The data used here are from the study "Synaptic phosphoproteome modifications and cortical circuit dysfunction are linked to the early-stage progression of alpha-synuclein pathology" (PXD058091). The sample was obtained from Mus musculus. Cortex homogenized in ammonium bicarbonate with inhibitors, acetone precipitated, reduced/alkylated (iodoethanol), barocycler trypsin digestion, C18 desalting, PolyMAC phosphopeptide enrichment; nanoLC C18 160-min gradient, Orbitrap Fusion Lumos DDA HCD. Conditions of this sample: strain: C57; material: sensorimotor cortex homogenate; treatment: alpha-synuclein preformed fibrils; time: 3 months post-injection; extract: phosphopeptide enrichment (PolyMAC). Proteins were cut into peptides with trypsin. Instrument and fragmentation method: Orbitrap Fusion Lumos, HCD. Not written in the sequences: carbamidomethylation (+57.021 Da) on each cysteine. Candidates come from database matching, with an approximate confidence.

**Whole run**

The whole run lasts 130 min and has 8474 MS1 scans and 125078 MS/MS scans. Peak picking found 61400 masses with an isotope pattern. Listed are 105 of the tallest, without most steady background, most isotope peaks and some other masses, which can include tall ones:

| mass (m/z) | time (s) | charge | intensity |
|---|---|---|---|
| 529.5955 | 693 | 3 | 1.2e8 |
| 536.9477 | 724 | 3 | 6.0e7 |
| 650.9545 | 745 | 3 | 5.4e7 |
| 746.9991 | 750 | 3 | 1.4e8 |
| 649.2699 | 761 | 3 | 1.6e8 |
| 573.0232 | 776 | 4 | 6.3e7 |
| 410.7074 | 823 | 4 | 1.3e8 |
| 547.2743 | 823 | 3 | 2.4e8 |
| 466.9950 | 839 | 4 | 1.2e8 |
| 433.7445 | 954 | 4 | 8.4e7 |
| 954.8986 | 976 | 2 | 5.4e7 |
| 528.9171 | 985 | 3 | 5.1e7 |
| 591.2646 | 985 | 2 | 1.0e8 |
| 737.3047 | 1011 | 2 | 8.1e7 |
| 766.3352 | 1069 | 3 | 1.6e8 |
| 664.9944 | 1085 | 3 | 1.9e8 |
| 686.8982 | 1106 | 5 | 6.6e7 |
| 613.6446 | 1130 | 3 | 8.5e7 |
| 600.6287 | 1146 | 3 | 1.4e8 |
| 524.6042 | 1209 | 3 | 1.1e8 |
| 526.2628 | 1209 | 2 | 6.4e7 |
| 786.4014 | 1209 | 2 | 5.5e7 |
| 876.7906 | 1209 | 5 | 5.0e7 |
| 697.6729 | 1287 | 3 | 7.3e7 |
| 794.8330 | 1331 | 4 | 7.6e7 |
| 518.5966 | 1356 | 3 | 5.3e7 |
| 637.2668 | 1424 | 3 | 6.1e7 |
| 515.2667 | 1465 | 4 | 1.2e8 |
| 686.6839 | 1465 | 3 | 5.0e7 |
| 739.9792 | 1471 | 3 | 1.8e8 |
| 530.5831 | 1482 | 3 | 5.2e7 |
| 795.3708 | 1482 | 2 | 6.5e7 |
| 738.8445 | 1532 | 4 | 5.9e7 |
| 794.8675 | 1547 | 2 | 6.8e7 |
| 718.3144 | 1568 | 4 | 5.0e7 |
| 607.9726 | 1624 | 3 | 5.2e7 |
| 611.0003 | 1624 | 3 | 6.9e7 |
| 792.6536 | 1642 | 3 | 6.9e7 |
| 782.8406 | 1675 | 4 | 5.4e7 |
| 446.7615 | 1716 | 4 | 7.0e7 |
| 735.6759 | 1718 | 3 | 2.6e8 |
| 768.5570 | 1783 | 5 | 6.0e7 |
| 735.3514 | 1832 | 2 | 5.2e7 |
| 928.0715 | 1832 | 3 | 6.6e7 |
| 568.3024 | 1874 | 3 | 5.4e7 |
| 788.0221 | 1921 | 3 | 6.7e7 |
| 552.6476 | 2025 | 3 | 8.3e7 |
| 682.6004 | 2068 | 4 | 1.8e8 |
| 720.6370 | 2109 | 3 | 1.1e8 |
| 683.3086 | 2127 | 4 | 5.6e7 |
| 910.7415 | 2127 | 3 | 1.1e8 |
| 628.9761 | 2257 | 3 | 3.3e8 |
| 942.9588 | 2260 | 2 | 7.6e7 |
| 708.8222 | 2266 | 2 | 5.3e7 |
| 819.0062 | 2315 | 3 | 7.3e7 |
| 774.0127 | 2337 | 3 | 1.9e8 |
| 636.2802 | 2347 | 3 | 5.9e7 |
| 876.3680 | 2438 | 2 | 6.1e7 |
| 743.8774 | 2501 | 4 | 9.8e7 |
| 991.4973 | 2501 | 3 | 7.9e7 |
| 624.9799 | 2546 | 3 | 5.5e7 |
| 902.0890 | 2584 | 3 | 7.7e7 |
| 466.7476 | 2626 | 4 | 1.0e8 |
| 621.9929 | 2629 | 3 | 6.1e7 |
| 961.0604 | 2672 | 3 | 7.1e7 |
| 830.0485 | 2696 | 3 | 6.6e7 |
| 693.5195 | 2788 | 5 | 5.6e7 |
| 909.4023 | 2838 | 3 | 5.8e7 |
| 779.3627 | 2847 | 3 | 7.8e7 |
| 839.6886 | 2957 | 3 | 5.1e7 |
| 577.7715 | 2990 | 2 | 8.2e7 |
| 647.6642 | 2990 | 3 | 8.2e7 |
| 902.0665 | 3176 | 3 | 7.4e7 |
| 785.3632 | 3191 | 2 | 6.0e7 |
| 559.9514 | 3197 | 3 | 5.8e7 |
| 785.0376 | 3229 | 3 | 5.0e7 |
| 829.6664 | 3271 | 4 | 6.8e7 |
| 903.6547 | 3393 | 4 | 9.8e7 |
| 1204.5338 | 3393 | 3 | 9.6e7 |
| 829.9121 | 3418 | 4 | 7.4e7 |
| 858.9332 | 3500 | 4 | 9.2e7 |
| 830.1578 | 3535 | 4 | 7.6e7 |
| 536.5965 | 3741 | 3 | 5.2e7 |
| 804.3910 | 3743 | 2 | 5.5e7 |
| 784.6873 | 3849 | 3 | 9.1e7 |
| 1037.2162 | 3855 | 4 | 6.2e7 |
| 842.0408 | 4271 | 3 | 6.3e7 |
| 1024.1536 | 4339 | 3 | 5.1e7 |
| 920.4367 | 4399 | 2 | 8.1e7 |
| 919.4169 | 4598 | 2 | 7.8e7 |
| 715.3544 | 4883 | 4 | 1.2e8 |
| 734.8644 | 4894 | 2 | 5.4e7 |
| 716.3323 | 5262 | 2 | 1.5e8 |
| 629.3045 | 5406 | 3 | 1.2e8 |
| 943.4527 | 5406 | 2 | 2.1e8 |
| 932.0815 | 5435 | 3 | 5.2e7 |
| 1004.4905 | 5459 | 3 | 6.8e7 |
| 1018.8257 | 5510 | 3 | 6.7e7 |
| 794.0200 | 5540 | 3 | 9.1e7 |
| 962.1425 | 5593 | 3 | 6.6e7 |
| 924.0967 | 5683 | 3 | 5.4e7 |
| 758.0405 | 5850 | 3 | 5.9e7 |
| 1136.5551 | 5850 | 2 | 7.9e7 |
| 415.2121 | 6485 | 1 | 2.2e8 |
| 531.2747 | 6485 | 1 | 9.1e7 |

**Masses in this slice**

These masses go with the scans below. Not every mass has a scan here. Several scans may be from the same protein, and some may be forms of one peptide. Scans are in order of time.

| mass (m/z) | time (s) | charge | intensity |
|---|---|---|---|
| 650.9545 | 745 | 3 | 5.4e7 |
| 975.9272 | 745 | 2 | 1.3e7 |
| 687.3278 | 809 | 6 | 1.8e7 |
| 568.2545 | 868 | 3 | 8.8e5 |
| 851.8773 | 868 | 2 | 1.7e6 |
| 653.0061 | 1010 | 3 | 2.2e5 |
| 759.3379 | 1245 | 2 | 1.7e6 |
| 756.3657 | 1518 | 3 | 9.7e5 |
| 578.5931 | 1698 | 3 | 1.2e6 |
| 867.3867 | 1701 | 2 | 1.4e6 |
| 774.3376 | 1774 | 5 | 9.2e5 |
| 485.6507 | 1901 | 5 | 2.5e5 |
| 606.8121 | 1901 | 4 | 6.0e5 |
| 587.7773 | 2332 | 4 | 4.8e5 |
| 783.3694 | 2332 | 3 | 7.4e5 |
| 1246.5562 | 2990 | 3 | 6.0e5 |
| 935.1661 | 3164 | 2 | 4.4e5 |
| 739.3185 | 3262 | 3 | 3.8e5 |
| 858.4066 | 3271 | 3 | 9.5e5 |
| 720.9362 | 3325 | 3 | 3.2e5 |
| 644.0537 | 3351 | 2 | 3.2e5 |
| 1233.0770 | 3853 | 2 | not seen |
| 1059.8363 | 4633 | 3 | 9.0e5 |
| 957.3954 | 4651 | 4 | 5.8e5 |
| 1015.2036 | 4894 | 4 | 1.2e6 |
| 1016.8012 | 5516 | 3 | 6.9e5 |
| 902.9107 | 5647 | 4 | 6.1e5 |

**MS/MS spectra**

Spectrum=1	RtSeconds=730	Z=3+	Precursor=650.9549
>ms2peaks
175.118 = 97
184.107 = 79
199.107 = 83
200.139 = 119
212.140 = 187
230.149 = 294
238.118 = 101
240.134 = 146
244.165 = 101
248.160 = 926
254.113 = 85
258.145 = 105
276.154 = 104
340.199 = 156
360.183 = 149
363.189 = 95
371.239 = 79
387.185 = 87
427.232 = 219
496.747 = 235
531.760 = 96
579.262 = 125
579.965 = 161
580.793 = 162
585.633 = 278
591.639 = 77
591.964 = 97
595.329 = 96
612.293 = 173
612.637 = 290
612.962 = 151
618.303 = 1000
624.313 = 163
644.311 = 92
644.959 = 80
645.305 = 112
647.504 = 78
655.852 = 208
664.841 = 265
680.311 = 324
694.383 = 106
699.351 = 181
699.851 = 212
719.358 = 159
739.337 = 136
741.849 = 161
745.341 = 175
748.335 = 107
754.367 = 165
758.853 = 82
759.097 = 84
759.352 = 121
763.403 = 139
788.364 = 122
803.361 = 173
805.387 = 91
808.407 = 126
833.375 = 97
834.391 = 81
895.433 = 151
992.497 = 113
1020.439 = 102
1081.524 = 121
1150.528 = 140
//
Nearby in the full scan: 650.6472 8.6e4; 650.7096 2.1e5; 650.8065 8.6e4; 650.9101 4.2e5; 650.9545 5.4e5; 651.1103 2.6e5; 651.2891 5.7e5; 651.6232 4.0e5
Sequence: AGTKS[Phospho]PAVS[Phospho]PSKTSEDTK
Probability: 95%
Other contenders: none
Protein: Beta-adducin (Add2, Q9QYB8)
Fragment annotation: 248.160 is y2, 363.189 is y3, 579.262 is y5, 680.311 is y6, 808.407 is y7, 895.433 is y8, 992.497 is y9, 496.747 is y9^2, 230.149 is y2-H2O, 580.793 is y11-H3PO4^2, 664.841 is y13-H3PO4^2, 748.335 is y14-H3PO4^2, 340.199 is b4-H2O, 427.232 is b5-H3PO4, 595.329 is b7-H3PO4, 694.383 is b8-H3PO4, 803.361 is b16-H3PO4^2, 618.303 is precursor-H3PO4^3, 644.959 is precursor-H2O^3

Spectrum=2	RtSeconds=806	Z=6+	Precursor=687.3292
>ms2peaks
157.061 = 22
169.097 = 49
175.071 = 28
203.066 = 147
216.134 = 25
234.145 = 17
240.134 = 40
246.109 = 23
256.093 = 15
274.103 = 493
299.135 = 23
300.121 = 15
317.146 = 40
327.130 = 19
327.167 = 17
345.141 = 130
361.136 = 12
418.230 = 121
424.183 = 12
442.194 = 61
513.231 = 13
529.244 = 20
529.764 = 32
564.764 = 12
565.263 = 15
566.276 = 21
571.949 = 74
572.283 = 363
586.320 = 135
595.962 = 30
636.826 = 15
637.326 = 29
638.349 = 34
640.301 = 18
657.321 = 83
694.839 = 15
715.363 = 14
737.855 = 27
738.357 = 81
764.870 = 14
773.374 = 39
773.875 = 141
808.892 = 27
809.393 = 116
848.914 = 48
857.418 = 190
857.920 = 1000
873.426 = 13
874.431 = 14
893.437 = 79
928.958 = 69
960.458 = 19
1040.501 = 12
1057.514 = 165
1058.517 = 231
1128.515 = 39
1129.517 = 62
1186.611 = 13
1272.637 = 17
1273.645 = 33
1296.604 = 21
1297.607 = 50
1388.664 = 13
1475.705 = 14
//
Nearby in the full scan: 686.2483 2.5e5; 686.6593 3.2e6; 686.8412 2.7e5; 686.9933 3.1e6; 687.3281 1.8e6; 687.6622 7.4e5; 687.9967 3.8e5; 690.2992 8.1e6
Sequence: unidentified

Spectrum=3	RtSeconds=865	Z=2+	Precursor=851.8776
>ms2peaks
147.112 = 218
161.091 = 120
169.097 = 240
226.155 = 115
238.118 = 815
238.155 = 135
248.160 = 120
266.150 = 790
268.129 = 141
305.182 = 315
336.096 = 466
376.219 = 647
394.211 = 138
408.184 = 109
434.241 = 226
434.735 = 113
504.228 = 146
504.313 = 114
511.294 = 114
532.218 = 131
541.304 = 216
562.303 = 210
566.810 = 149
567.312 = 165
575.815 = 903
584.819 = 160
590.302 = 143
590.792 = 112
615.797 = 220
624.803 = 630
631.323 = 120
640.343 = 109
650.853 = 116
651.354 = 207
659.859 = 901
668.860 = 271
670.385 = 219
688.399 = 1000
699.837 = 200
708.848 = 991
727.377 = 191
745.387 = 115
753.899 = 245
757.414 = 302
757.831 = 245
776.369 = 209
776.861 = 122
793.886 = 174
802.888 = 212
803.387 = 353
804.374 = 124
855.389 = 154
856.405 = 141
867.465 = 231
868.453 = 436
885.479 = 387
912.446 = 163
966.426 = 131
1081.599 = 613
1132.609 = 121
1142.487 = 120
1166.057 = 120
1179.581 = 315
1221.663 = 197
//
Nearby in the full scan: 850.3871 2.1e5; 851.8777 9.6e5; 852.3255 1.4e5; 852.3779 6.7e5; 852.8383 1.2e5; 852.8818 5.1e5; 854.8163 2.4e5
Sequence: STPAS[Phospho]PVQS[Phospho]PSKAGTK
Probability: 95%
Other contenders: none
Protein: Beta-adducin (Add2, Q9QYB8)
Fragment annotation: 147.112 is y1, 248.160 is y2, 305.182 is y3, 376.219 is y4, 504.313 is y5, 688.399 is y7, 855.389 is y8, 1179.581 is y11, 757.831 is y14^2, 670.385 is y7-H2O, 757.414 is y8-H3PO4, 885.479 is y9-H3PO4, 966.426 is y9-NH3, 1081.599 is y11-H3PO4, 541.304 is y11-H3PO4^2, 624.803 is y12-H3PO4^2, 708.848 is y14-H3PO4^2, 268.129 is b3-H2O, 161.091 is a2, 802.888 is precursor-H3PO4^2, 169.097 is internal-PA, 336.096 is internal-PAS[Phospho], 532.218 is internal-PAS[Phospho]PV, 803.387 is precursor-H3PO4^2 M+1

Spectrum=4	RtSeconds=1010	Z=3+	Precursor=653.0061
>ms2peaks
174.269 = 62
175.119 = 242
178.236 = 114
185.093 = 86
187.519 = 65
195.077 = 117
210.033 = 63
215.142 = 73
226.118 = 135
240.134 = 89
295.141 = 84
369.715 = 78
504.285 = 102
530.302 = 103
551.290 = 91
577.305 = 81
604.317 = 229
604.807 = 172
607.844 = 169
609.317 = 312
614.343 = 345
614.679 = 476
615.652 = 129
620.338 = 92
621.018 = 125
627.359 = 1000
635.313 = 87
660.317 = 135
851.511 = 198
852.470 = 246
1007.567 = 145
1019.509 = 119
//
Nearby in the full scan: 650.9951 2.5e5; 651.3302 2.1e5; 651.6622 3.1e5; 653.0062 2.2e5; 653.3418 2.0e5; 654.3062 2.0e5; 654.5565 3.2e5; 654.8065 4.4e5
Sequence: LPGRTPTKSS[Phospho]PQPAAAAAR
Probability: 70%
Other contenders: LPGRTPTKS[Phospho]SPQPAAAAAR [15%]
Positional isomers that this scan does not fully resolve.
Protein: RIKEN cDNA B630019K06 gene (B630019K06Rik, Q7TNS5)
Fragment annotation for the first candidate: 175.119 is y1, 530.302 is y6, 627.359 is y7, 852.470 is y9, 851.511 is b8, 1007.567 is b10-H3PO4, 504.285 is b10-H3PO4^2, 240.134 is internal-PAA

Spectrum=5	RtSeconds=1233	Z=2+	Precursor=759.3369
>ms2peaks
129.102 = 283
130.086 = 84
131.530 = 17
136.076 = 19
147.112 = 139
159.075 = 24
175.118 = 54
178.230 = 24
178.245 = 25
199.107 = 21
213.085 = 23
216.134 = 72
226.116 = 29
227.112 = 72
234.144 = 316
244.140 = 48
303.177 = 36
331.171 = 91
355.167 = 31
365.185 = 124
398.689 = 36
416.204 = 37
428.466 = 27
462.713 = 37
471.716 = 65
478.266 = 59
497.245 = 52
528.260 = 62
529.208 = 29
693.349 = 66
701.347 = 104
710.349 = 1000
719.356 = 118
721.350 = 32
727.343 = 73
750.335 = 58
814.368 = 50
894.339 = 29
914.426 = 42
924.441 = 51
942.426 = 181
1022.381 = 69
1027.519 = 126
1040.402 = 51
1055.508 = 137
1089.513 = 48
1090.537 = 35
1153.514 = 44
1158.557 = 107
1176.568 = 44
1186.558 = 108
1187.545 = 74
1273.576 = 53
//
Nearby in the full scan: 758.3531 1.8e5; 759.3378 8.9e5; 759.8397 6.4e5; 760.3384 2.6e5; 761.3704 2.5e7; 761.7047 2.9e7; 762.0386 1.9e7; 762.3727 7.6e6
Sequence: SRSPS[Phospho]TESQLMSK
Probability: 80%
Other contenders: SRSPST[Phospho]ESQLMSK [15%]
Positional isomers that this scan does not fully resolve.
Protein: Beta-adducin (Add2, Q9QYB8)
Fragment annotation for the first candidate: 147.112 is y1, 234.144 is y2, 365.185 is y3, 478.266 is y4, 693.349 is y6, 244.140 is b2, 331.171 is b3, 1040.402 is b9, 129.102 is y1-H2O, 130.086 is y1-NH3, 216.134 is y2-H2O, 1089.513 is y10-H3PO4, 227.112 is b2-NH3, 497.245 is b5-H3PO4, 727.343 is b7-H3PO4, 814.368 is b8-H3PO4, 894.339 is b8-H2O, 942.426 is b9-H3PO4, 1022.381 is b9-H2O, 471.716 is b9-H3PO4^2, 1055.508 is b10-H3PO4, 528.260 is b10-H3PO4^2, 1186.558 is b11-H3PO4, 1273.576 is b12-H3PO4, 303.177 is a3, 710.349 is precursor-H3PO4^2, 750.335 is precursor-H2O^2

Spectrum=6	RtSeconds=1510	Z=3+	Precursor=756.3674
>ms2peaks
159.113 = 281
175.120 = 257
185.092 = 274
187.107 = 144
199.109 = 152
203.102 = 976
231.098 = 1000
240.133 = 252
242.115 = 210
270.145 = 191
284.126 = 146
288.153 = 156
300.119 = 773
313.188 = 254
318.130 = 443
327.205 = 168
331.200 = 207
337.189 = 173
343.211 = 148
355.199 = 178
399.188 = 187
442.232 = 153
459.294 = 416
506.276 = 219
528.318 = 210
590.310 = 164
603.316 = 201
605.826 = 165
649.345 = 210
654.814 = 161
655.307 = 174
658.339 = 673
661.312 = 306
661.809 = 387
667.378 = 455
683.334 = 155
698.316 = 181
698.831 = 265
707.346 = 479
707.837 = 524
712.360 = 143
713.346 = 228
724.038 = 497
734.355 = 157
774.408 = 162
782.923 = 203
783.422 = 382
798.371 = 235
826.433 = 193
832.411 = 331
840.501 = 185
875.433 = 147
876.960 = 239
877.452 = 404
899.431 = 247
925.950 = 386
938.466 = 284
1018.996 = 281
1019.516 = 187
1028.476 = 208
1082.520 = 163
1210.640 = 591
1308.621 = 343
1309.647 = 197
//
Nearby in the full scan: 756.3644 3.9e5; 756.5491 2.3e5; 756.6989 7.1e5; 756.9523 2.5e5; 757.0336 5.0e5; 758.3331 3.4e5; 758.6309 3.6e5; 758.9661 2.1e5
Sequence: TESVTSGPLSPEGSPSKS[Phospho]PSKK
Probability: 95%
Other contenders: none
Protein: Beta-adducin (Add2, Q9QYB8)
Fragment annotation: 459.294 is y4, 938.466 is y8, 1082.520 is y10, 1308.621 is y12, 654.814 is y12^2, 875.433 is y17^2, 925.950 is y18^2, 1018.996 is y20^2, 231.098 is b2, 318.130 is b3, 528.318 is y5-H3PO4, 840.501 is y8-H3PO4, 1210.640 is y12-H3PO4, 605.826 is y12-H3PO4^2, 649.345 is y13-H3PO4^2, 782.923 is y16-H3PO4^2, 826.433 is y17-H3PO4^2, 876.960 is y18-H3PO4^2, 300.119 is b3-H2O, 399.188 is b4-H2O, 203.102 is a2, 159.113 is internal-SV-CO, 185.092 is internal-SP, 187.107 is internal-SV, 242.115 is internal-SGP, 270.145 is internal-SVT-H2O, 284.126 is internal-PEG, 288.153 is internal-SVT, 313.188 is internal-PSK, 355.199 is internal-SGPL, 783.422 is y16-H3PO4^2 M+1

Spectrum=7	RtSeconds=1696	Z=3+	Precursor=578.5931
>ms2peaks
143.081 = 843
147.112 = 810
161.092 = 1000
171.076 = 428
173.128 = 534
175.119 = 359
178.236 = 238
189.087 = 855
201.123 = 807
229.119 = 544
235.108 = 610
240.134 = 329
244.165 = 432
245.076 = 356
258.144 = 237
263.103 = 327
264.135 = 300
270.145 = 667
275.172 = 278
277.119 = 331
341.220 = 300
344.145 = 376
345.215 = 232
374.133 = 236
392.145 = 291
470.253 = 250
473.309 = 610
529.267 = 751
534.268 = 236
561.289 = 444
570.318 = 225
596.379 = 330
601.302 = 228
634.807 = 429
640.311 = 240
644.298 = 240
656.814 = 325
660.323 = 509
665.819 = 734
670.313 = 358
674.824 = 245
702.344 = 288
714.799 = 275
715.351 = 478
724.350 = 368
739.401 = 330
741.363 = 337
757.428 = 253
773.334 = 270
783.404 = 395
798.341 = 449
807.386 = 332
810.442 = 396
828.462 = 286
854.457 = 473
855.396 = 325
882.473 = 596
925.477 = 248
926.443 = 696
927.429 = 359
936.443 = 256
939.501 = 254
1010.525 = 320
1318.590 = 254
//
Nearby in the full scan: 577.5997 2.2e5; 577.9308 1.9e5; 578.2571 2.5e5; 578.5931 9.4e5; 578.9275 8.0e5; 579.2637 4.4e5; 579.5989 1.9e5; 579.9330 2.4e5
Sequence: STVEDFEANTS[Phospho]PTKK
Probability: 95%
Other contenders: none
Protein: Protein FAM171B (Fam171b, Q14CH0)
Fragment annotation: 147.112 is y1, 473.309 is y4, 640.311 is y5, 741.363 is y6, 855.396 is y7, 926.443 is y8, 773.334 is y13^2, 189.087 is b2, 757.428 is y7-H3PO4, 828.462 is y8-H3PO4, 674.824 is y12-H3PO4^2, 714.799 is y12-H2O^2, 724.350 is y13-H3PO4^2, 171.076 is b2-H2O, 270.145 is b3-H2O, 161.092 is a2, 344.145 is internal-VED, 374.133 is internal-EDF-H2O, 392.145 is internal-EDF

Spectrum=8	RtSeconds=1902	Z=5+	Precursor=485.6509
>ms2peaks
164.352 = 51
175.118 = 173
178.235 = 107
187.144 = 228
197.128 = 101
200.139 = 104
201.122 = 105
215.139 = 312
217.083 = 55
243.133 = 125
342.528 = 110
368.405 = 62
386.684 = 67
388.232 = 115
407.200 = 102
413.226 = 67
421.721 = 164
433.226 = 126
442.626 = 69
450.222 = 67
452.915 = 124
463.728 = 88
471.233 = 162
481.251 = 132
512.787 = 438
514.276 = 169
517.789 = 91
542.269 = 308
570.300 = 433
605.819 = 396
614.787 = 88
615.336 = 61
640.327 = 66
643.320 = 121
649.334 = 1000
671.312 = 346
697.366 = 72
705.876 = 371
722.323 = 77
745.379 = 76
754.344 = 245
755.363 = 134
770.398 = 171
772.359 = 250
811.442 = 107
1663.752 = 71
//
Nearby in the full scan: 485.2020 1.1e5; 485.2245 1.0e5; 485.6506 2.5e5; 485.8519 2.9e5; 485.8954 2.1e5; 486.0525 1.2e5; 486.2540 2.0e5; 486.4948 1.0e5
Sequence: RQEGAETLELSADGRPVTTHTR
Probability: 99%
Other contenders: none
Protein: Vesicular glutamate transporter 1 (Slc17a7, Q3TXX4)
Fragment annotation: 175.118 is y1, 413.226 is y3, 514.276 is y4, 811.442 is y7, 512.787 is y9^2, 570.300 is y10^2, 605.819 is y11^2, 649.334 is y12^2, 433.226 is y12^3, 705.876 is y13^2, 770.398 is y14^2, 471.233 is b4, 542.269 is b5, 671.312 is b6, 772.359 is b7, 386.684 is b7^2, 643.320 is b12^2, 697.366 is y6-NH3, 640.327 is y12-H2O^2, 754.344 is b7-H2O, 187.144 is internal-TL-CO, 197.128 is internal-PV, 201.122 is internal-LS, 215.139 is internal-TL, 243.133 is internal-LE

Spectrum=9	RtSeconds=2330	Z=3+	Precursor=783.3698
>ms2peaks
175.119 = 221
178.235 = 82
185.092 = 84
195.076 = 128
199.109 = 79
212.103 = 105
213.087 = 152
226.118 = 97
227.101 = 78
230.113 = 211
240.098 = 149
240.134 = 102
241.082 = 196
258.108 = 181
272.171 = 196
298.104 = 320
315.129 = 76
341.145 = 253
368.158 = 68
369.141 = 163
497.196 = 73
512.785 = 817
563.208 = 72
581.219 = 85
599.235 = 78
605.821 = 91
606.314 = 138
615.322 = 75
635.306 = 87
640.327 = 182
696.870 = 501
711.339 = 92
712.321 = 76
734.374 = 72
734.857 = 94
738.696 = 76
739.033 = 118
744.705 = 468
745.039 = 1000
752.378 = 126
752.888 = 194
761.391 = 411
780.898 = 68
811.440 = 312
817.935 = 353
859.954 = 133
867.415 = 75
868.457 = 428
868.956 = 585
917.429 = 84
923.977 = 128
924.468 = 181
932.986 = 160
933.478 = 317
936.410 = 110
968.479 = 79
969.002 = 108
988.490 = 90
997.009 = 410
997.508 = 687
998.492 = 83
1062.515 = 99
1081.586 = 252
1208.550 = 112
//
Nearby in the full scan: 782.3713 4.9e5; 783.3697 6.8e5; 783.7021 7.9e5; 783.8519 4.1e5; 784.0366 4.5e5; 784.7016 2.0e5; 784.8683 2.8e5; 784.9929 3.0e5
Against scan 8, this peptide measures about 76.13 Da lighter. Recurring here: that scan's y1, y7, y9^2 and y11^2.
Sequence: QEGAETLELS[Phospho]ADGRPVTTHTR
Probability: 99%
Other contenders: none
Protein: Vesicular glutamate transporter 1 (Slc17a7, Q3TXX4)
Fragment annotation: 175.119 is y1, 615.322 is y5, 811.440 is y7, 512.785 is y9^2, 605.821 is y11^2, 258.108 is b2, 315.129 is b3, 640.327 is y12-H3PO4^2, 696.870 is y13-H3PO4^2, 761.391 is y14-H3PO4^2, 817.935 is y15-H3PO4^2, 868.457 is y16-H3PO4^2, 932.986 is y17-H3PO4^2, 997.009 is y19-H3PO4^2, 240.098 is b2-H2O, 241.082 is b2-NH3, 298.104 is b3-NH3, 368.158 is b4-H2O, 369.141 is b4-NH3, 497.196 is b5-H2O, 599.235 is b6-NH3, 712.321 is b7-NH3, 230.113 is a2, 868.956 is y16-H3PO4^2 M+1, 997.508 is y19-H3PO4^2 M+1

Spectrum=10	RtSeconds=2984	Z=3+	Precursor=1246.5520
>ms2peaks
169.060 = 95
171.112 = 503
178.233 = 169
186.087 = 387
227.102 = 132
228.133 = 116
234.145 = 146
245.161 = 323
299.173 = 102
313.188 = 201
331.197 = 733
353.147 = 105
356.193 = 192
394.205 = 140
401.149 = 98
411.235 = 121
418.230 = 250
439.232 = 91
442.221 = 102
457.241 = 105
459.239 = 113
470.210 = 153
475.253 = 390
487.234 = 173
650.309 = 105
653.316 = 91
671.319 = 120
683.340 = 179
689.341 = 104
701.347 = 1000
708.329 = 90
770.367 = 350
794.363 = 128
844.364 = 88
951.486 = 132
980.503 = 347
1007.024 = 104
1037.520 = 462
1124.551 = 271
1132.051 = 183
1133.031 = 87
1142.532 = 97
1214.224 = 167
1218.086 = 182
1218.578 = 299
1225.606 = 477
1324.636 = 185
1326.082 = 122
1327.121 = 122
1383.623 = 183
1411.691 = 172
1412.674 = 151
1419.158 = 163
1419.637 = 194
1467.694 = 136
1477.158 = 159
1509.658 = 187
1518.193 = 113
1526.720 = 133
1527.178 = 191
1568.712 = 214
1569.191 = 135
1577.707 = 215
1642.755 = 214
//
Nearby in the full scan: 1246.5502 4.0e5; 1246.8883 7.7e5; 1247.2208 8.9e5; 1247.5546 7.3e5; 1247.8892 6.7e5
Sequence: GLGQMTTNADTDGDSYKDKTESVTSGPLS[Phospho]PEGSPSK
Probability: 99%
Other contenders: none
Protein: Beta-adducin (Add2, Q9QYB8)
Fragment annotation: 234.145 is y2, 331.197 is y3, 418.230 is y4, 475.253 is y5, 701.347 is y7, 171.112 is b2, 228.133 is b3, 356.193 is b4, 487.234 is b5, 313.188 is y3-H2O, 457.241 is y5-H2O, 683.340 is y7-H2O, 770.367 is y8-H3PO4, 980.503 is y10-H3PO4, 1037.520 is y11-H3PO4, 1124.551 is y12-H3PO4, 1225.606 is y13-H3PO4, 1132.051 is y22-H3PO4^2, 1218.086 is y24-H3PO4^2, 1383.623 is y27-H3PO4^2, 1419.158 is y28-H3PO4^2, 1642.755 is y32-H3PO4^2, 470.210 is b5-NH3, 671.319 is b7-H2O, 459.239 is a5, 186.087 is internal-GQ, 227.102 is internal-PE, 299.173 is internal-LGQ, 1218.578 is y24-H3PO4^2 M+1

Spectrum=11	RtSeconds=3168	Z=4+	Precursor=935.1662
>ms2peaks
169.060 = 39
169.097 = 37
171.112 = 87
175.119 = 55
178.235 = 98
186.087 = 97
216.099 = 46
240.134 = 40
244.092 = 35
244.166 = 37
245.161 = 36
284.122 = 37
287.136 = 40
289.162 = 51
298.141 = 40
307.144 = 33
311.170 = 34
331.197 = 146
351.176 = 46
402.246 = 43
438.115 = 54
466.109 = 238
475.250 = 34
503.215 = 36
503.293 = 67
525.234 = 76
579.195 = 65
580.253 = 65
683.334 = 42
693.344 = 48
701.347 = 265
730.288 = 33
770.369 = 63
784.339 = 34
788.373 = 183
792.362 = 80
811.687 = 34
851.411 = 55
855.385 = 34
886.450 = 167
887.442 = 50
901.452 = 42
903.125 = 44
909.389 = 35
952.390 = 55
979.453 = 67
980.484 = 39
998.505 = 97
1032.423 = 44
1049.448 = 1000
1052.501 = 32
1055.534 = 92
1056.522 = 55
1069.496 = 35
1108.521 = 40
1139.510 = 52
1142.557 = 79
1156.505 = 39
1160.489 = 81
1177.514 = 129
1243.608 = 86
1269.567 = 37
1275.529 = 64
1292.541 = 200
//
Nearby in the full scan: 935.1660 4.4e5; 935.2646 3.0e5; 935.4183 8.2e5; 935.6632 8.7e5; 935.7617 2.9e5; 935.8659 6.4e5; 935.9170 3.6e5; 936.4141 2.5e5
Sequence: GLGQMTTNADTDGDS[Phospho]YKDKTESVTSGPLSPEGSPSK
Probability: 20%
Other contenders: GLGQMTTNADTDGDSYKDKTES[Phospho]VTSGPLSPEGSPSK [20%]; GLGQMT[Phospho]TNADTDGDSYKDKTESVTSGPLSPEGSPSK [10%]; GLGQMTT[Phospho]NADTDGDSYKDKTESVTSGPLSPEGSPSK [10%]
Positional isomers that this scan does not fully resolve.
Protein: Beta-adducin (Add2, Q9QYB8), if the peptide is right
Fragment annotation for the first candidate: 331.197 is y3, 475.250 is y5, 701.347 is y7, 351.176 is y7^2, 788.373 is y8, 901.452 is y9, 998.505 is y10, 1055.534 is y11, 1142.557 is y12, 1243.608 is y13, 171.112 is b2, 683.334 is y7-H2O, 770.369 is y8-H2O, 284.122 is internal-PEG, 287.136 is internal-TNA

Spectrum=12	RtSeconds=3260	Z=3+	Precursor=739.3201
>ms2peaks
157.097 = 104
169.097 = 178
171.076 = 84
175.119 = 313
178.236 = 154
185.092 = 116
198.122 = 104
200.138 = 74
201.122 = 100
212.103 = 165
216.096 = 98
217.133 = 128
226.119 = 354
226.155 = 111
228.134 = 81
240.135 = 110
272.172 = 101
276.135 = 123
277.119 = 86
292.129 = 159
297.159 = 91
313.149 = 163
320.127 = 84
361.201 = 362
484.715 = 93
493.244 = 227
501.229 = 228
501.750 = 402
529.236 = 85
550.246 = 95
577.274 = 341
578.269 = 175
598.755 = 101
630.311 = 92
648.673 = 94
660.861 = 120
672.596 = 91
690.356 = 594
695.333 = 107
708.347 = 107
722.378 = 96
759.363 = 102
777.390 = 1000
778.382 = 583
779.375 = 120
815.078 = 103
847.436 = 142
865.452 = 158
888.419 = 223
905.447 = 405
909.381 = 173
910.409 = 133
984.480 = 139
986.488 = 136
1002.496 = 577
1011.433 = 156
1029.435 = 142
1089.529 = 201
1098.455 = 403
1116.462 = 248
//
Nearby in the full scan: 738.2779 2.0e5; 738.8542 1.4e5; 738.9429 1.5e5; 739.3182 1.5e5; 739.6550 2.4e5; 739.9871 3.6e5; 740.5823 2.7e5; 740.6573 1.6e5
Sequence: S[Phospho]SYSSQHGGGVSPQSLSEWR
Probability: 30%
Other contenders: SS[Phospho]YSSQHGGGVSPQSLSEWR [25%]; SSYS[Phospho]SQHGGGVSPQSLSEWR [20%]; SSYSS[Phospho]QHGGGVSPQSLSEWR [15%]
Positional isomers that this scan does not fully resolve.
Protein: Membrane-associated phosphatidylinositol transfer protein 1 (Pitpnm1, O35954)
Fragment annotation for the first candidate: 175.119 is y1, 361.201 is y2, 577.274 is y4, 690.356 is y5, 777.390 is y6, 905.447 is y7, 1002.496 is y8, 501.750 is y8^2, 1089.529 is y9, 888.419 is y7-NH3, 984.480 is y8-H2O, 493.244 is y8-NH3^2, 320.127 is b3-H3PO4, 1029.435 is b11-H3PO4, 1116.462 is b12-H3PO4, 157.097 is internal-GV, 185.092 is internal-SP, 198.122 is internal-PQ-CO, 201.122 is internal-SL, 216.096 is internal-SQ, 226.119 is internal-PQ, 313.149 is internal-SPQ

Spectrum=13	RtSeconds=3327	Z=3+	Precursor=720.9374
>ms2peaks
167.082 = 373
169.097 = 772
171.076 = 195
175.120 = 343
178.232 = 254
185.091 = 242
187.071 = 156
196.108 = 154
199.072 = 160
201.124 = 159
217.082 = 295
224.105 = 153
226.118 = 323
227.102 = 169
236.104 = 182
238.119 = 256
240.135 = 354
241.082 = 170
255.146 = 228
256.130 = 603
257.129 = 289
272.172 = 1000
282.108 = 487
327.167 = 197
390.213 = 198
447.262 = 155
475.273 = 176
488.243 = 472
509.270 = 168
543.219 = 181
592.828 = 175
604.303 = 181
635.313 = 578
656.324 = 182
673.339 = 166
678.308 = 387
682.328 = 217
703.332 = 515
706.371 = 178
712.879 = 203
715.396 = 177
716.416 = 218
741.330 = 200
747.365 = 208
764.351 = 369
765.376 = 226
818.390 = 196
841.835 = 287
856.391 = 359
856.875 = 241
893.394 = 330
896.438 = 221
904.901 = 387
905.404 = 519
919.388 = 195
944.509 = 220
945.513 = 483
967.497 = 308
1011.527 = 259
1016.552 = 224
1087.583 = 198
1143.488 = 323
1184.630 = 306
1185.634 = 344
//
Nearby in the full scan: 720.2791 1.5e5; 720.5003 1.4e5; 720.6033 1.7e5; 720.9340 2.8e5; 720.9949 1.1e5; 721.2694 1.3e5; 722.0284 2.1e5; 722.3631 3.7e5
Sequence: ESYS[Phospho]DSMHSYEEFSEPR with an M+1 precursor
Probability: 50%
Other contenders: ESYSDS[Phospho]MHSYEEFSEPR with an M+1 precursor [40%]
Positional isomers that this scan does not fully resolve.
Protein: Protein unc-13 homolog A (Unc13a, Q4KUS2)
Fragment annotation for the first candidate: 175.120 is y1, 272.172 is y2, 488.243 is y4, 635.313 is y5, 764.351 is y6, 893.394 is y7, 1143.488 is y9, 217.082 is b2, 255.146 is y2-NH3, 841.835 is y14-H3PO4^2, 199.072 is b2-H2O

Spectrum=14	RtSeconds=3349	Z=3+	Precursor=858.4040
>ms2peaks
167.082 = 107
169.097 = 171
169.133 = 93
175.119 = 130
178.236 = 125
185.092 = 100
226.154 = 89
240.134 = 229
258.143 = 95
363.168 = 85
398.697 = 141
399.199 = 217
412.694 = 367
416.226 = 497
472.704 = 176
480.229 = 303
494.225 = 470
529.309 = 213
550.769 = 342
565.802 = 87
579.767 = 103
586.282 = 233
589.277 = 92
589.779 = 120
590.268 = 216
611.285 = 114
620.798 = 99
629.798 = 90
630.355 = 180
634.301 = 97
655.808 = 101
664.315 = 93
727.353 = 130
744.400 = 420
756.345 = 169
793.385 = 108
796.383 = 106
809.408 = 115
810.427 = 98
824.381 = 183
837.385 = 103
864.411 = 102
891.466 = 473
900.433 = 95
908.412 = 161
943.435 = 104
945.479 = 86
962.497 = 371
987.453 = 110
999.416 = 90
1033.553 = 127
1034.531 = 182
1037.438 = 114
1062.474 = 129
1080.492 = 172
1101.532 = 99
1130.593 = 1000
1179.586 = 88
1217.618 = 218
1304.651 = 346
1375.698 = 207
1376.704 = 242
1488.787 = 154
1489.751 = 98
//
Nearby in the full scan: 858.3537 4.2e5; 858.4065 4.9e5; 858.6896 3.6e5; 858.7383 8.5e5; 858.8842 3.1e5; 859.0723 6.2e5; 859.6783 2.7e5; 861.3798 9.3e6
Sequence: ASPQHS[Phospho]PHYLASSPAAFNTLPSGR
Probability: 65%
Other contenders: AS[Phospho]PQHSPHYLASSPAAFNTLPSGR [35%]
Positional isomers that this scan does not fully resolve.
Protein: Nuclear pore membrane glycoprotein 210 (Nup210, Q9QY81)
Fragment annotation for the first candidate: 175.119 is y1, 416.226 is y4, 529.309 is y5, 630.355 is y6, 744.400 is y7, 891.466 is y8, 962.497 is y9, 1033.553 is y10, 1130.593 is y11, 565.802 is y11^2, 1217.618 is y12, 1304.651 is y13, 1375.698 is y14, 1488.787 is y15, 399.199 is y4-NH3, 945.479 is y9-NH3, 590.268 is b6-H3PO4, 824.381 is b8-H3PO4, 412.694 is b8-H3PO4^2, 987.453 is b9-H3PO4, 494.225 is b9-H3PO4^2, 550.769 is b10-H3PO4^2, 586.282 is b11-H3PO4^2, 629.798 is b12-H3PO4^2, 167.082 is internal-SP-H2O, 169.097 is internal-PA, 185.092 is internal-SP, 240.134 is internal-PAA, 363.168 is internal-FNT, 1376.704 is y14 M+1

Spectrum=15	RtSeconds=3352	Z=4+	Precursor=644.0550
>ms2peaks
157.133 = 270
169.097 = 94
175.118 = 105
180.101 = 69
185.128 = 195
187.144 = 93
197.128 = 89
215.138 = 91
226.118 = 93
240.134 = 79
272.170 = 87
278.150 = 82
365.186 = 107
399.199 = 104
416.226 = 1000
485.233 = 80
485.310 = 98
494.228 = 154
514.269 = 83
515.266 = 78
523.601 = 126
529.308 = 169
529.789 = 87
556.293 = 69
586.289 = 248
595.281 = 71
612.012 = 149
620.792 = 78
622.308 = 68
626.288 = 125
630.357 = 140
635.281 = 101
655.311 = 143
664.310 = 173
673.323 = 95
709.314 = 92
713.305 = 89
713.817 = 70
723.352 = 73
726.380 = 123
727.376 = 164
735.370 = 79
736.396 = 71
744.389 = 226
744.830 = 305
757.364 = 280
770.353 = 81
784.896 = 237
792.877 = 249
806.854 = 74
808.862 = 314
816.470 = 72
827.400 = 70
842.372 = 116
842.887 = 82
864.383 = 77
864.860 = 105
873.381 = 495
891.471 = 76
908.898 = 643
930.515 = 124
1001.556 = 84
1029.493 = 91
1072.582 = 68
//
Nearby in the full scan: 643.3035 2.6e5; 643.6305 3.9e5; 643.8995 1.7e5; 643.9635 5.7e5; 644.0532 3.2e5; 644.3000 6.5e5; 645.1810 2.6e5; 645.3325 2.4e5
Sequence: AS[Phospho]PQHSPHYLASSPAAFNTLPSGR
Probability: 45%
Other contenders: ASPQHS[Phospho]PHYLASSPAAFNTLPSGR [45%]
Positional isomers that this scan does not fully resolve.
Protein: Nuclear pore membrane glycoprotein 210 (Nup210, Q9QY81)
Fragment annotation for the first candidate: 175.118 is y1, 416.226 is y4, 529.308 is y5, 630.357 is y6, 744.389 is y7, 891.471 is y8, 635.281 is b11^2, 399.199 is y4-NH3, 726.380 is y7-H2O, 727.376 is y7-NH3, 494.228 is b9-H3PO4^2, 586.289 is b11-H3PO4^2, 673.323 is b13-H3PO4^2, 713.305 is b13-H2O^2, 757.364 is b15-H3PO4^2, 792.877 is b16-H3PO4^2, 240.134 is internal-PAA

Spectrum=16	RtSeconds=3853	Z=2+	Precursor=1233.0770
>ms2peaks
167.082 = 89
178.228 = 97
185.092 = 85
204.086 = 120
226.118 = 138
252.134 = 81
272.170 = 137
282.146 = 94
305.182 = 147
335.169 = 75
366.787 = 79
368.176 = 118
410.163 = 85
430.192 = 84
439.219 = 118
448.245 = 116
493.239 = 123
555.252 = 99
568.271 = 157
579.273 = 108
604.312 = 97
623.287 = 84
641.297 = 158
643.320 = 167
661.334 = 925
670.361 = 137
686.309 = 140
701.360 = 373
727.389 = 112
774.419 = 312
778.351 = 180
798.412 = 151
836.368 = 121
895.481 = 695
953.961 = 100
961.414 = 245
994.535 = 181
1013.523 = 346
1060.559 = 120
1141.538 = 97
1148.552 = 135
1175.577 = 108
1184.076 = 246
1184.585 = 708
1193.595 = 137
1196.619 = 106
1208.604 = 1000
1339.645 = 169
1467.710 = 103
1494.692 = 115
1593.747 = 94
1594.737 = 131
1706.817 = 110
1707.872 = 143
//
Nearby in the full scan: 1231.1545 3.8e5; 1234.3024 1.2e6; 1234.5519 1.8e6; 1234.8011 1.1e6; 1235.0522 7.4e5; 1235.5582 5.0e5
Sequence: LSSESHHGGS[Phospho]PIHWVLPAGMSAK
Probability: 90%
Other contenders: none
Protein: YTH domain-containing protein 1 (Ythdc1, E9Q5K9)
Fragment annotation: 305.182 is y3, 493.239 is y5, 661.334 is y7, 774.419 is y8, 1196.619 is y11, 641.297 is b6, 778.351 is b7, 643.320 is y7-H2O, 623.287 is b6-H2O, 961.414 is b10-H3PO4, 1494.692 is b14-H3PO4, 1593.747 is b15-H3PO4, 1706.817 is b16-H3PO4, 1184.076 is precursor-H3PO4^2, 226.118 is internal-PAG, 1594.737 is b15-H3PO4 M+1

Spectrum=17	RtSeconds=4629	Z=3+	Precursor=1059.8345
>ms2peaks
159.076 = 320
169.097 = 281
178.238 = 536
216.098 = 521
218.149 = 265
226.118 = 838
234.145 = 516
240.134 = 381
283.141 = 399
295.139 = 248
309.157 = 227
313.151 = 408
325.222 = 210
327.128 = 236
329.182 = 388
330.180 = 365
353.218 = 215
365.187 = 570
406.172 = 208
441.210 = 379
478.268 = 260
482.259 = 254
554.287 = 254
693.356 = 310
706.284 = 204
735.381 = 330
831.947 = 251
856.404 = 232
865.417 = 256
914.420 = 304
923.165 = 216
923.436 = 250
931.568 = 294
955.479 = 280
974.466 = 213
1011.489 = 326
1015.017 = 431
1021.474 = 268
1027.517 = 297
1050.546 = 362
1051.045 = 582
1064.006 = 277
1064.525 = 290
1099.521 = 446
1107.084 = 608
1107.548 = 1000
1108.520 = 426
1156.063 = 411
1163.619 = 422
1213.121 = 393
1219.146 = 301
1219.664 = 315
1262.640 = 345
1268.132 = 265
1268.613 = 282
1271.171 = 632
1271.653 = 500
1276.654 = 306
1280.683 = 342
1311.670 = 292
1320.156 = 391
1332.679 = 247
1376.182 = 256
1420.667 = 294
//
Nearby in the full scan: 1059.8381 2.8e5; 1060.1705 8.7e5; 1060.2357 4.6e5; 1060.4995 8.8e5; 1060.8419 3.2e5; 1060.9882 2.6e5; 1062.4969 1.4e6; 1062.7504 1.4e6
Sequence: SAGPQSQLLASVIAEKS[Phospho]RS[Phospho]PSTESQLMSK
Probability: 65%
Other contenders: SAGPQSQLLASVIAEKSRS[Phospho]PS[Phospho]TESQLMSK [15%]
Positional isomers that this scan does not fully resolve.
Protein: Beta-adducin (Add2, Q9QYB8), if the peptide is right
Fragment annotation for the first candidate: 234.145 is y2, 365.187 is y3, 478.268 is y4, 693.356 is y6, 923.436 is y8, 1107.548 is y10, 159.076 is b2, 216.098 is b3, 313.151 is b4, 441.210 is b5, 1332.679 is y12-H3PO4, 914.420 is y16-H3PO4^2, 1064.006 is y19-H3PO4^2, 1099.521 is y20-H3PO4^2, 1156.063 is y21-H3PO4^2, 1276.654 is y23-H3PO4^2, 1320.156 is y24-H3PO4^2, 295.139 is b4-H2O, 865.417 is b17-H2O^2, 226.118 is internal-AGP, 283.141 is internal-GPQ, 329.182 is internal-SQL

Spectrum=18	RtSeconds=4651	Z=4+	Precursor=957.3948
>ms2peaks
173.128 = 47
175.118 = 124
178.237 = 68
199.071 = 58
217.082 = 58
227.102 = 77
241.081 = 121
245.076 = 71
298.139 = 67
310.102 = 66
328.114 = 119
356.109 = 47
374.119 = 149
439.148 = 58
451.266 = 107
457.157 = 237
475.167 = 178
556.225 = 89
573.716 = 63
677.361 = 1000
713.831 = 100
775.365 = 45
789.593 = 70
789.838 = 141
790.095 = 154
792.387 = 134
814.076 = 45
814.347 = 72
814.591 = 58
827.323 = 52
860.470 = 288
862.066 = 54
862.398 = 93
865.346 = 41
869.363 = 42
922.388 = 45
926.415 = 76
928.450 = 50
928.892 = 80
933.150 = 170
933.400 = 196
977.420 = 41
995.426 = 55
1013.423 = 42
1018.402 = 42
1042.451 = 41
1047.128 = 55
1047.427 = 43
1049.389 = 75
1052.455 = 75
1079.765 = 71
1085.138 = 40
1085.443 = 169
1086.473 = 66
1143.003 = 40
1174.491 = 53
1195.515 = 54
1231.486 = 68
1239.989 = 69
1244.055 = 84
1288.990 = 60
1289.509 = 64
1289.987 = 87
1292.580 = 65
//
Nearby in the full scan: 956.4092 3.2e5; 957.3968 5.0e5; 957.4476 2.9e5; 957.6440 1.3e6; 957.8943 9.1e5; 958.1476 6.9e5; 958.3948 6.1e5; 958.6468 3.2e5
Sequence: SEDT[Phospho]VPEAAS[Phospho]PPPSQGQHYFDRFSEDDPEYLR
Probability: 50%
Other contenders: S[Phospho]EDTVPEAAS[Phospho]PPPSQGQHYFDRFSEDDPEYLR [20%]; SEDTVPEAAS[Phospho]PPPS[Phospho]QGQHYFDRFSEDDPEYLR [10%]
Positional isomers that this scan does not fully resolve.
Protein: Beta-adducin (Add2, Q9QYB8), if the peptide is right
Fragment annotation for the first candidate: 175.118 is y1, 451.266 is y3, 677.361 is y5, 792.387 is y6, 713.831 is y11^2, 926.415 is y14^2, 217.082 is b2, 775.365 is y6-NH3, 1143.003 is y18-NH3^2, 199.071 is b2-H2O, 1049.389 is b10-H3PO4, 298.139 is internal-PEA, 328.114 is internal-DDP, 457.157 is internal-EDDP

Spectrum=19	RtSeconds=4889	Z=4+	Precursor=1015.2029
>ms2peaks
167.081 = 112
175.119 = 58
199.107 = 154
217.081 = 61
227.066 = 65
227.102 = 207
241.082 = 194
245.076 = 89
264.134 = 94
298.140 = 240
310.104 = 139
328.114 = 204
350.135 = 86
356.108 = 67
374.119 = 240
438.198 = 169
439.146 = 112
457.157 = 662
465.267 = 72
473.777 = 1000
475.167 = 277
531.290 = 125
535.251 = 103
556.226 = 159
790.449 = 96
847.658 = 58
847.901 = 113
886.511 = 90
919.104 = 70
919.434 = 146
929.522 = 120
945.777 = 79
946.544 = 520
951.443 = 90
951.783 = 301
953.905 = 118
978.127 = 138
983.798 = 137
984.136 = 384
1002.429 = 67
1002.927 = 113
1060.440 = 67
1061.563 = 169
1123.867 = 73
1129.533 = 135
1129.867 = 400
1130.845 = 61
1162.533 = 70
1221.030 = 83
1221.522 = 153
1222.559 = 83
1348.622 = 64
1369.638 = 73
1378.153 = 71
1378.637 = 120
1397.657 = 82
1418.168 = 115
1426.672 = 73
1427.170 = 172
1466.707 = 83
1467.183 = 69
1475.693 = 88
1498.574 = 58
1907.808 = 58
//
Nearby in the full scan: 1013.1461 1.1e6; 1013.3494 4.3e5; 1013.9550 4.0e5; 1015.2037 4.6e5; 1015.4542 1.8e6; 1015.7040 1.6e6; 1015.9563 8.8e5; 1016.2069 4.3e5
Sequence: [Acetyl]-SEDTVPEAAS[Phospho]PPPSQGQHYFDRFSEDDPEYLRLR
Probability: 90%
Other contenders: none
Protein: Beta-adducin (Add2, Q9QYB8)
Fragment annotation: 175.119 is y1, 946.544 is y7, 473.777 is y7^2, 1061.563 is y8, 531.290 is y8^2, 1129.533 is y17^2, 1378.153 is y22^2, 919.104 is y22^3, 1426.672 is y23^2, 951.443 is y23^3, 983.798 is y24^3, 374.119 is b3, 475.167 is b4, 929.522 is y7-NH3, 465.267 is y7-NH3^2, 1369.638 is y22-NH3^2, 1418.168 is y23-NH3^2, 241.082 is b2-H2O, 356.108 is b3-H2O, 457.157 is b4-H2O, 556.226 is b5-H2O, 199.107 is internal-PE-CO, 217.081 is internal-DT, 227.066 is internal-ED-H2O, 227.102 is internal-PE, 245.076 is internal-ED, 298.140 is internal-PEA, 328.114 is internal-DDP, 919.434 is y22^3 M+1, 984.136 is y24^3 M+1, 1427.170 is y23^2 M+1

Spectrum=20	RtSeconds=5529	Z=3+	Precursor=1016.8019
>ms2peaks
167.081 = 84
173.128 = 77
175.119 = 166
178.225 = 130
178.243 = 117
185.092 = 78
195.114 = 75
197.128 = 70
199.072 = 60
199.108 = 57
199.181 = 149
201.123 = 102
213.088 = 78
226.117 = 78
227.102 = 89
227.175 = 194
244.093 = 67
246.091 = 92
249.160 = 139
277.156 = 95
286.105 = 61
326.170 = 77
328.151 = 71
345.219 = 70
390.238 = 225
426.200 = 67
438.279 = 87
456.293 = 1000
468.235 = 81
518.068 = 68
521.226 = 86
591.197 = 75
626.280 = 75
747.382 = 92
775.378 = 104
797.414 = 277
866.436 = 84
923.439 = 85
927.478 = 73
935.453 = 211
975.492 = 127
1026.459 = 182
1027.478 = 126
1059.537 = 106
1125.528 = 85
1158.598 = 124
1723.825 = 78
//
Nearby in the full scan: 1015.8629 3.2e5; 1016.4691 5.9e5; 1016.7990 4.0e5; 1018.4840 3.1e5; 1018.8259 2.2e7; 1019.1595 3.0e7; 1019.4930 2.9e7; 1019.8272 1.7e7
Sequence: ILYLEDLDLSSSESGTTVCS[Phospho]PEDPALR with an M+1 precursor
Probability: 90%
Other contenders: none
Protein: Protein FAM171B (Fam171b, Q14CH0)
Fragment annotation: 175.119 is y1, 456.293 is y4, 797.414 is y7, 227.175 is b2, 390.238 is b3, 1723.825 is b16, 438.279 is y4-H2O, 277.156 is y5-H2O^2, 866.436 is y8-H3PO4, 1026.459 is y9-H3PO4, 1125.528 is y10-H3PO4, 199.181 is a2, 173.128 is internal-LS-CO, 185.092 is internal-DP-CO, 199.108 is internal-PE-CO, 201.123 is internal-LS, 213.088 is internal-DP, 227.102 is internal-PE, 521.226 is internal-YLED

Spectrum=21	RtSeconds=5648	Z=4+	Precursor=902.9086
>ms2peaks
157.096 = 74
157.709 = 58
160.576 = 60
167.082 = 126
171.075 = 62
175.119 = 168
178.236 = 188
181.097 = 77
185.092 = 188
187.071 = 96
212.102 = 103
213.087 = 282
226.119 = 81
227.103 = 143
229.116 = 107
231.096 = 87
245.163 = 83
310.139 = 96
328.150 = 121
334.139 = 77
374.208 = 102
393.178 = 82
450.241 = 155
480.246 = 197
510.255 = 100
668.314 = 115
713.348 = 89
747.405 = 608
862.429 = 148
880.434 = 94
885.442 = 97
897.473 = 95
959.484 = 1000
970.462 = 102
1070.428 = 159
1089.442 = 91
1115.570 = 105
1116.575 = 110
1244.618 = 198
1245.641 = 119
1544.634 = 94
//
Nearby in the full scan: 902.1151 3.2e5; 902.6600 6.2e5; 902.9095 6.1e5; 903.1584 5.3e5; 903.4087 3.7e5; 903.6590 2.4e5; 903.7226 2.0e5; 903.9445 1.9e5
Sequence: EMTKWNSNDFIDAFAS[Phospho]PTEVEGVPDPTVMATK with an M+1 precursor
Probability: 30%
Other contenders: EMTKWNS[Phospho]NDFIDAFASPTEVEGVPDPTVMATK with an M+1 precursor [10%]; EMT[Phospho]KWNSNDFIDAFASPTEVEGVPDPTVMATK with an M+1 precursor [10%]
Positional isomers that this scan does not fully resolve.
Protein: Membrane-associated phosphatidylinositol transfer protein 1 (Pitpnm1, O35954), if the peptide is right
Fragment annotation for the first candidate: 450.241 is y4, 747.405 is y7, 374.208 is y7^2, 862.429 is y8, 959.484 is y9, 480.246 is y9^2, 1115.570 is y11, 1244.618 is y12, 1089.442 is b9-NH3, 334.139 is a3, 157.096 is internal-GV, 185.092 is internal-PD-CO, 187.071 is internal-DA, 213.087 is internal-PD, 229.116 is internal-ID, 231.096 is internal-TE, 310.139 is internal-PDP, 328.150 is internal-PTE, 510.255 is internal-PDPTV, 1116.575 is y11 M+1

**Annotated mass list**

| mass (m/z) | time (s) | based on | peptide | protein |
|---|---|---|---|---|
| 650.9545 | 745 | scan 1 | AGTKS[Phospho]PAVS[Phospho]PSKTSEDTK | Add2 |
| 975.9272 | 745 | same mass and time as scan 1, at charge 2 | AGTKS[Phospho]PAVS[Phospho]PSKTSEDTK | Add2 |
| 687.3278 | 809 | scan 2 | unknown | - |
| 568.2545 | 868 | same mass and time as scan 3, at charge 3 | STPAS[Phospho]PVQS[Phospho]PSKAGTK | Add2 |
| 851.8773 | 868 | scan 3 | STPAS[Phospho]PVQS[Phospho]PSKAGTK | Add2 |
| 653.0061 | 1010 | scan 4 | LPGRTPTKSS[Phospho]PQPAAAAAR (site uncertain) | RIKEN cDNA B630019K06 gene (Q7TNS5) |
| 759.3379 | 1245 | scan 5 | SRSPS[Phospho]TESQLMSK (site uncertain) | Add2 |
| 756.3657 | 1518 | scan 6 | TESVTSGPLSPEGSPSKS[Phospho]PSKK | Add2 |
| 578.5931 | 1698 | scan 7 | STVEDFEANTS[Phospho]PTKK | Fam171b |
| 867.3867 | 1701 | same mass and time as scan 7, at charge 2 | STVEDFEANTS[Phospho]PTKK | Fam171b |
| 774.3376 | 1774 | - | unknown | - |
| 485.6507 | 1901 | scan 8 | RQEGAETLELSADGRPVTTHTR | Slc17a7 |
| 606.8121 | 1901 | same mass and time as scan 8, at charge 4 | RQEGAETLELSADGRPVTTHTR | Slc17a7 |
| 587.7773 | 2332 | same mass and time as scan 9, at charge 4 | QEGAETLELS[Phospho]ADGRPVTTHTR | Slc17a7 |
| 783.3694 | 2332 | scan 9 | QEGAETLELS[Phospho]ADGRPVTTHTR | Slc17a7 |
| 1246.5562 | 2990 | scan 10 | GLGQMTTNADTDGDSYKDKTESVTSGPLS[Phospho]PEGSPSK | Add2 |
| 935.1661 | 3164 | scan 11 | GLGQMTTNADTDGDS[Phospho]YKDKTESVTSGPLSPEGSPSK (only a guess) | Add2, if the peptide is right |
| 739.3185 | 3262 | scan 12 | S[Phospho]SYSSQHGGGVSPQSLSEWR (site uncertain) | Pitpnm1 |
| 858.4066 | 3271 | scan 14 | ASPQHS[Phospho]PHYLASSPAAFNTLPSGR (site uncertain) | Nup210 |
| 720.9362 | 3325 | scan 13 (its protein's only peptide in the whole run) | ESYS[Phospho]DSMHSYEEFSEPR with an M+1 precursor (site uncertain) | Unc13a (rests on one peptide) |
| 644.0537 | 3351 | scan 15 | AS[Phospho]PQHSPHYLASSPAAFNTLPSGR (site uncertain) | Nup210 |
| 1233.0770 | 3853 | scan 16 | LSSESHHGGS[Phospho]PIHWVLPAGMSAK | Ythdc1 |
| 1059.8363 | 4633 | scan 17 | SAGPQSQLLASVIAEKS[Phospho]RS[Phospho]PSTESQLMSK (uncertain) | Add2, if the peptide is right |
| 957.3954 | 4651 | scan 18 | SEDT[Phospho]VPEAAS[Phospho]PPPSQGQHYFDRFSEDDPEYLR (only a guess) | Add2, if the peptide is right |
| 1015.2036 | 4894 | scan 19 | [Acetyl]-SEDTVPEAAS[Phospho]PPPSQGQHYFDRFSEDDPEYLRLR | Add2 |
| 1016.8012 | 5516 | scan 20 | ILYLEDLDLSSSESGTTVCS[Phospho]PEDPALR with an M+1 precursor | Fam171b |
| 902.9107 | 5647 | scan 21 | EMTKWNSNDFIDAFAS[Phospho]PTEVEGVPDPTVMATK with an M+1 precursor (only a guess) | Pitpnm1, if the peptide is right |

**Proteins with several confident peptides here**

- Scans 1, 3, 5, 6, 10 and 19: 6 peptides of Beta-adducin (Add2, Q9QYB8). These scans cover residues 2-35, 528-540, 598-627 and 664-704 of its 725 residues. Scans 11, 17 and 18 may belong here too.
- Scans 7 and 20: 2 peptides of Protein FAM171B (Fam171b, Q14CH0). These scans cover residues 733-759 and 782-796 of its 825 residues.
- Scans 8 and 9: 2 peptides of Vesicular glutamate transporter 1 (Slc17a7, Q3TXX4). These scans cover residues 26-47 of its 560 residues.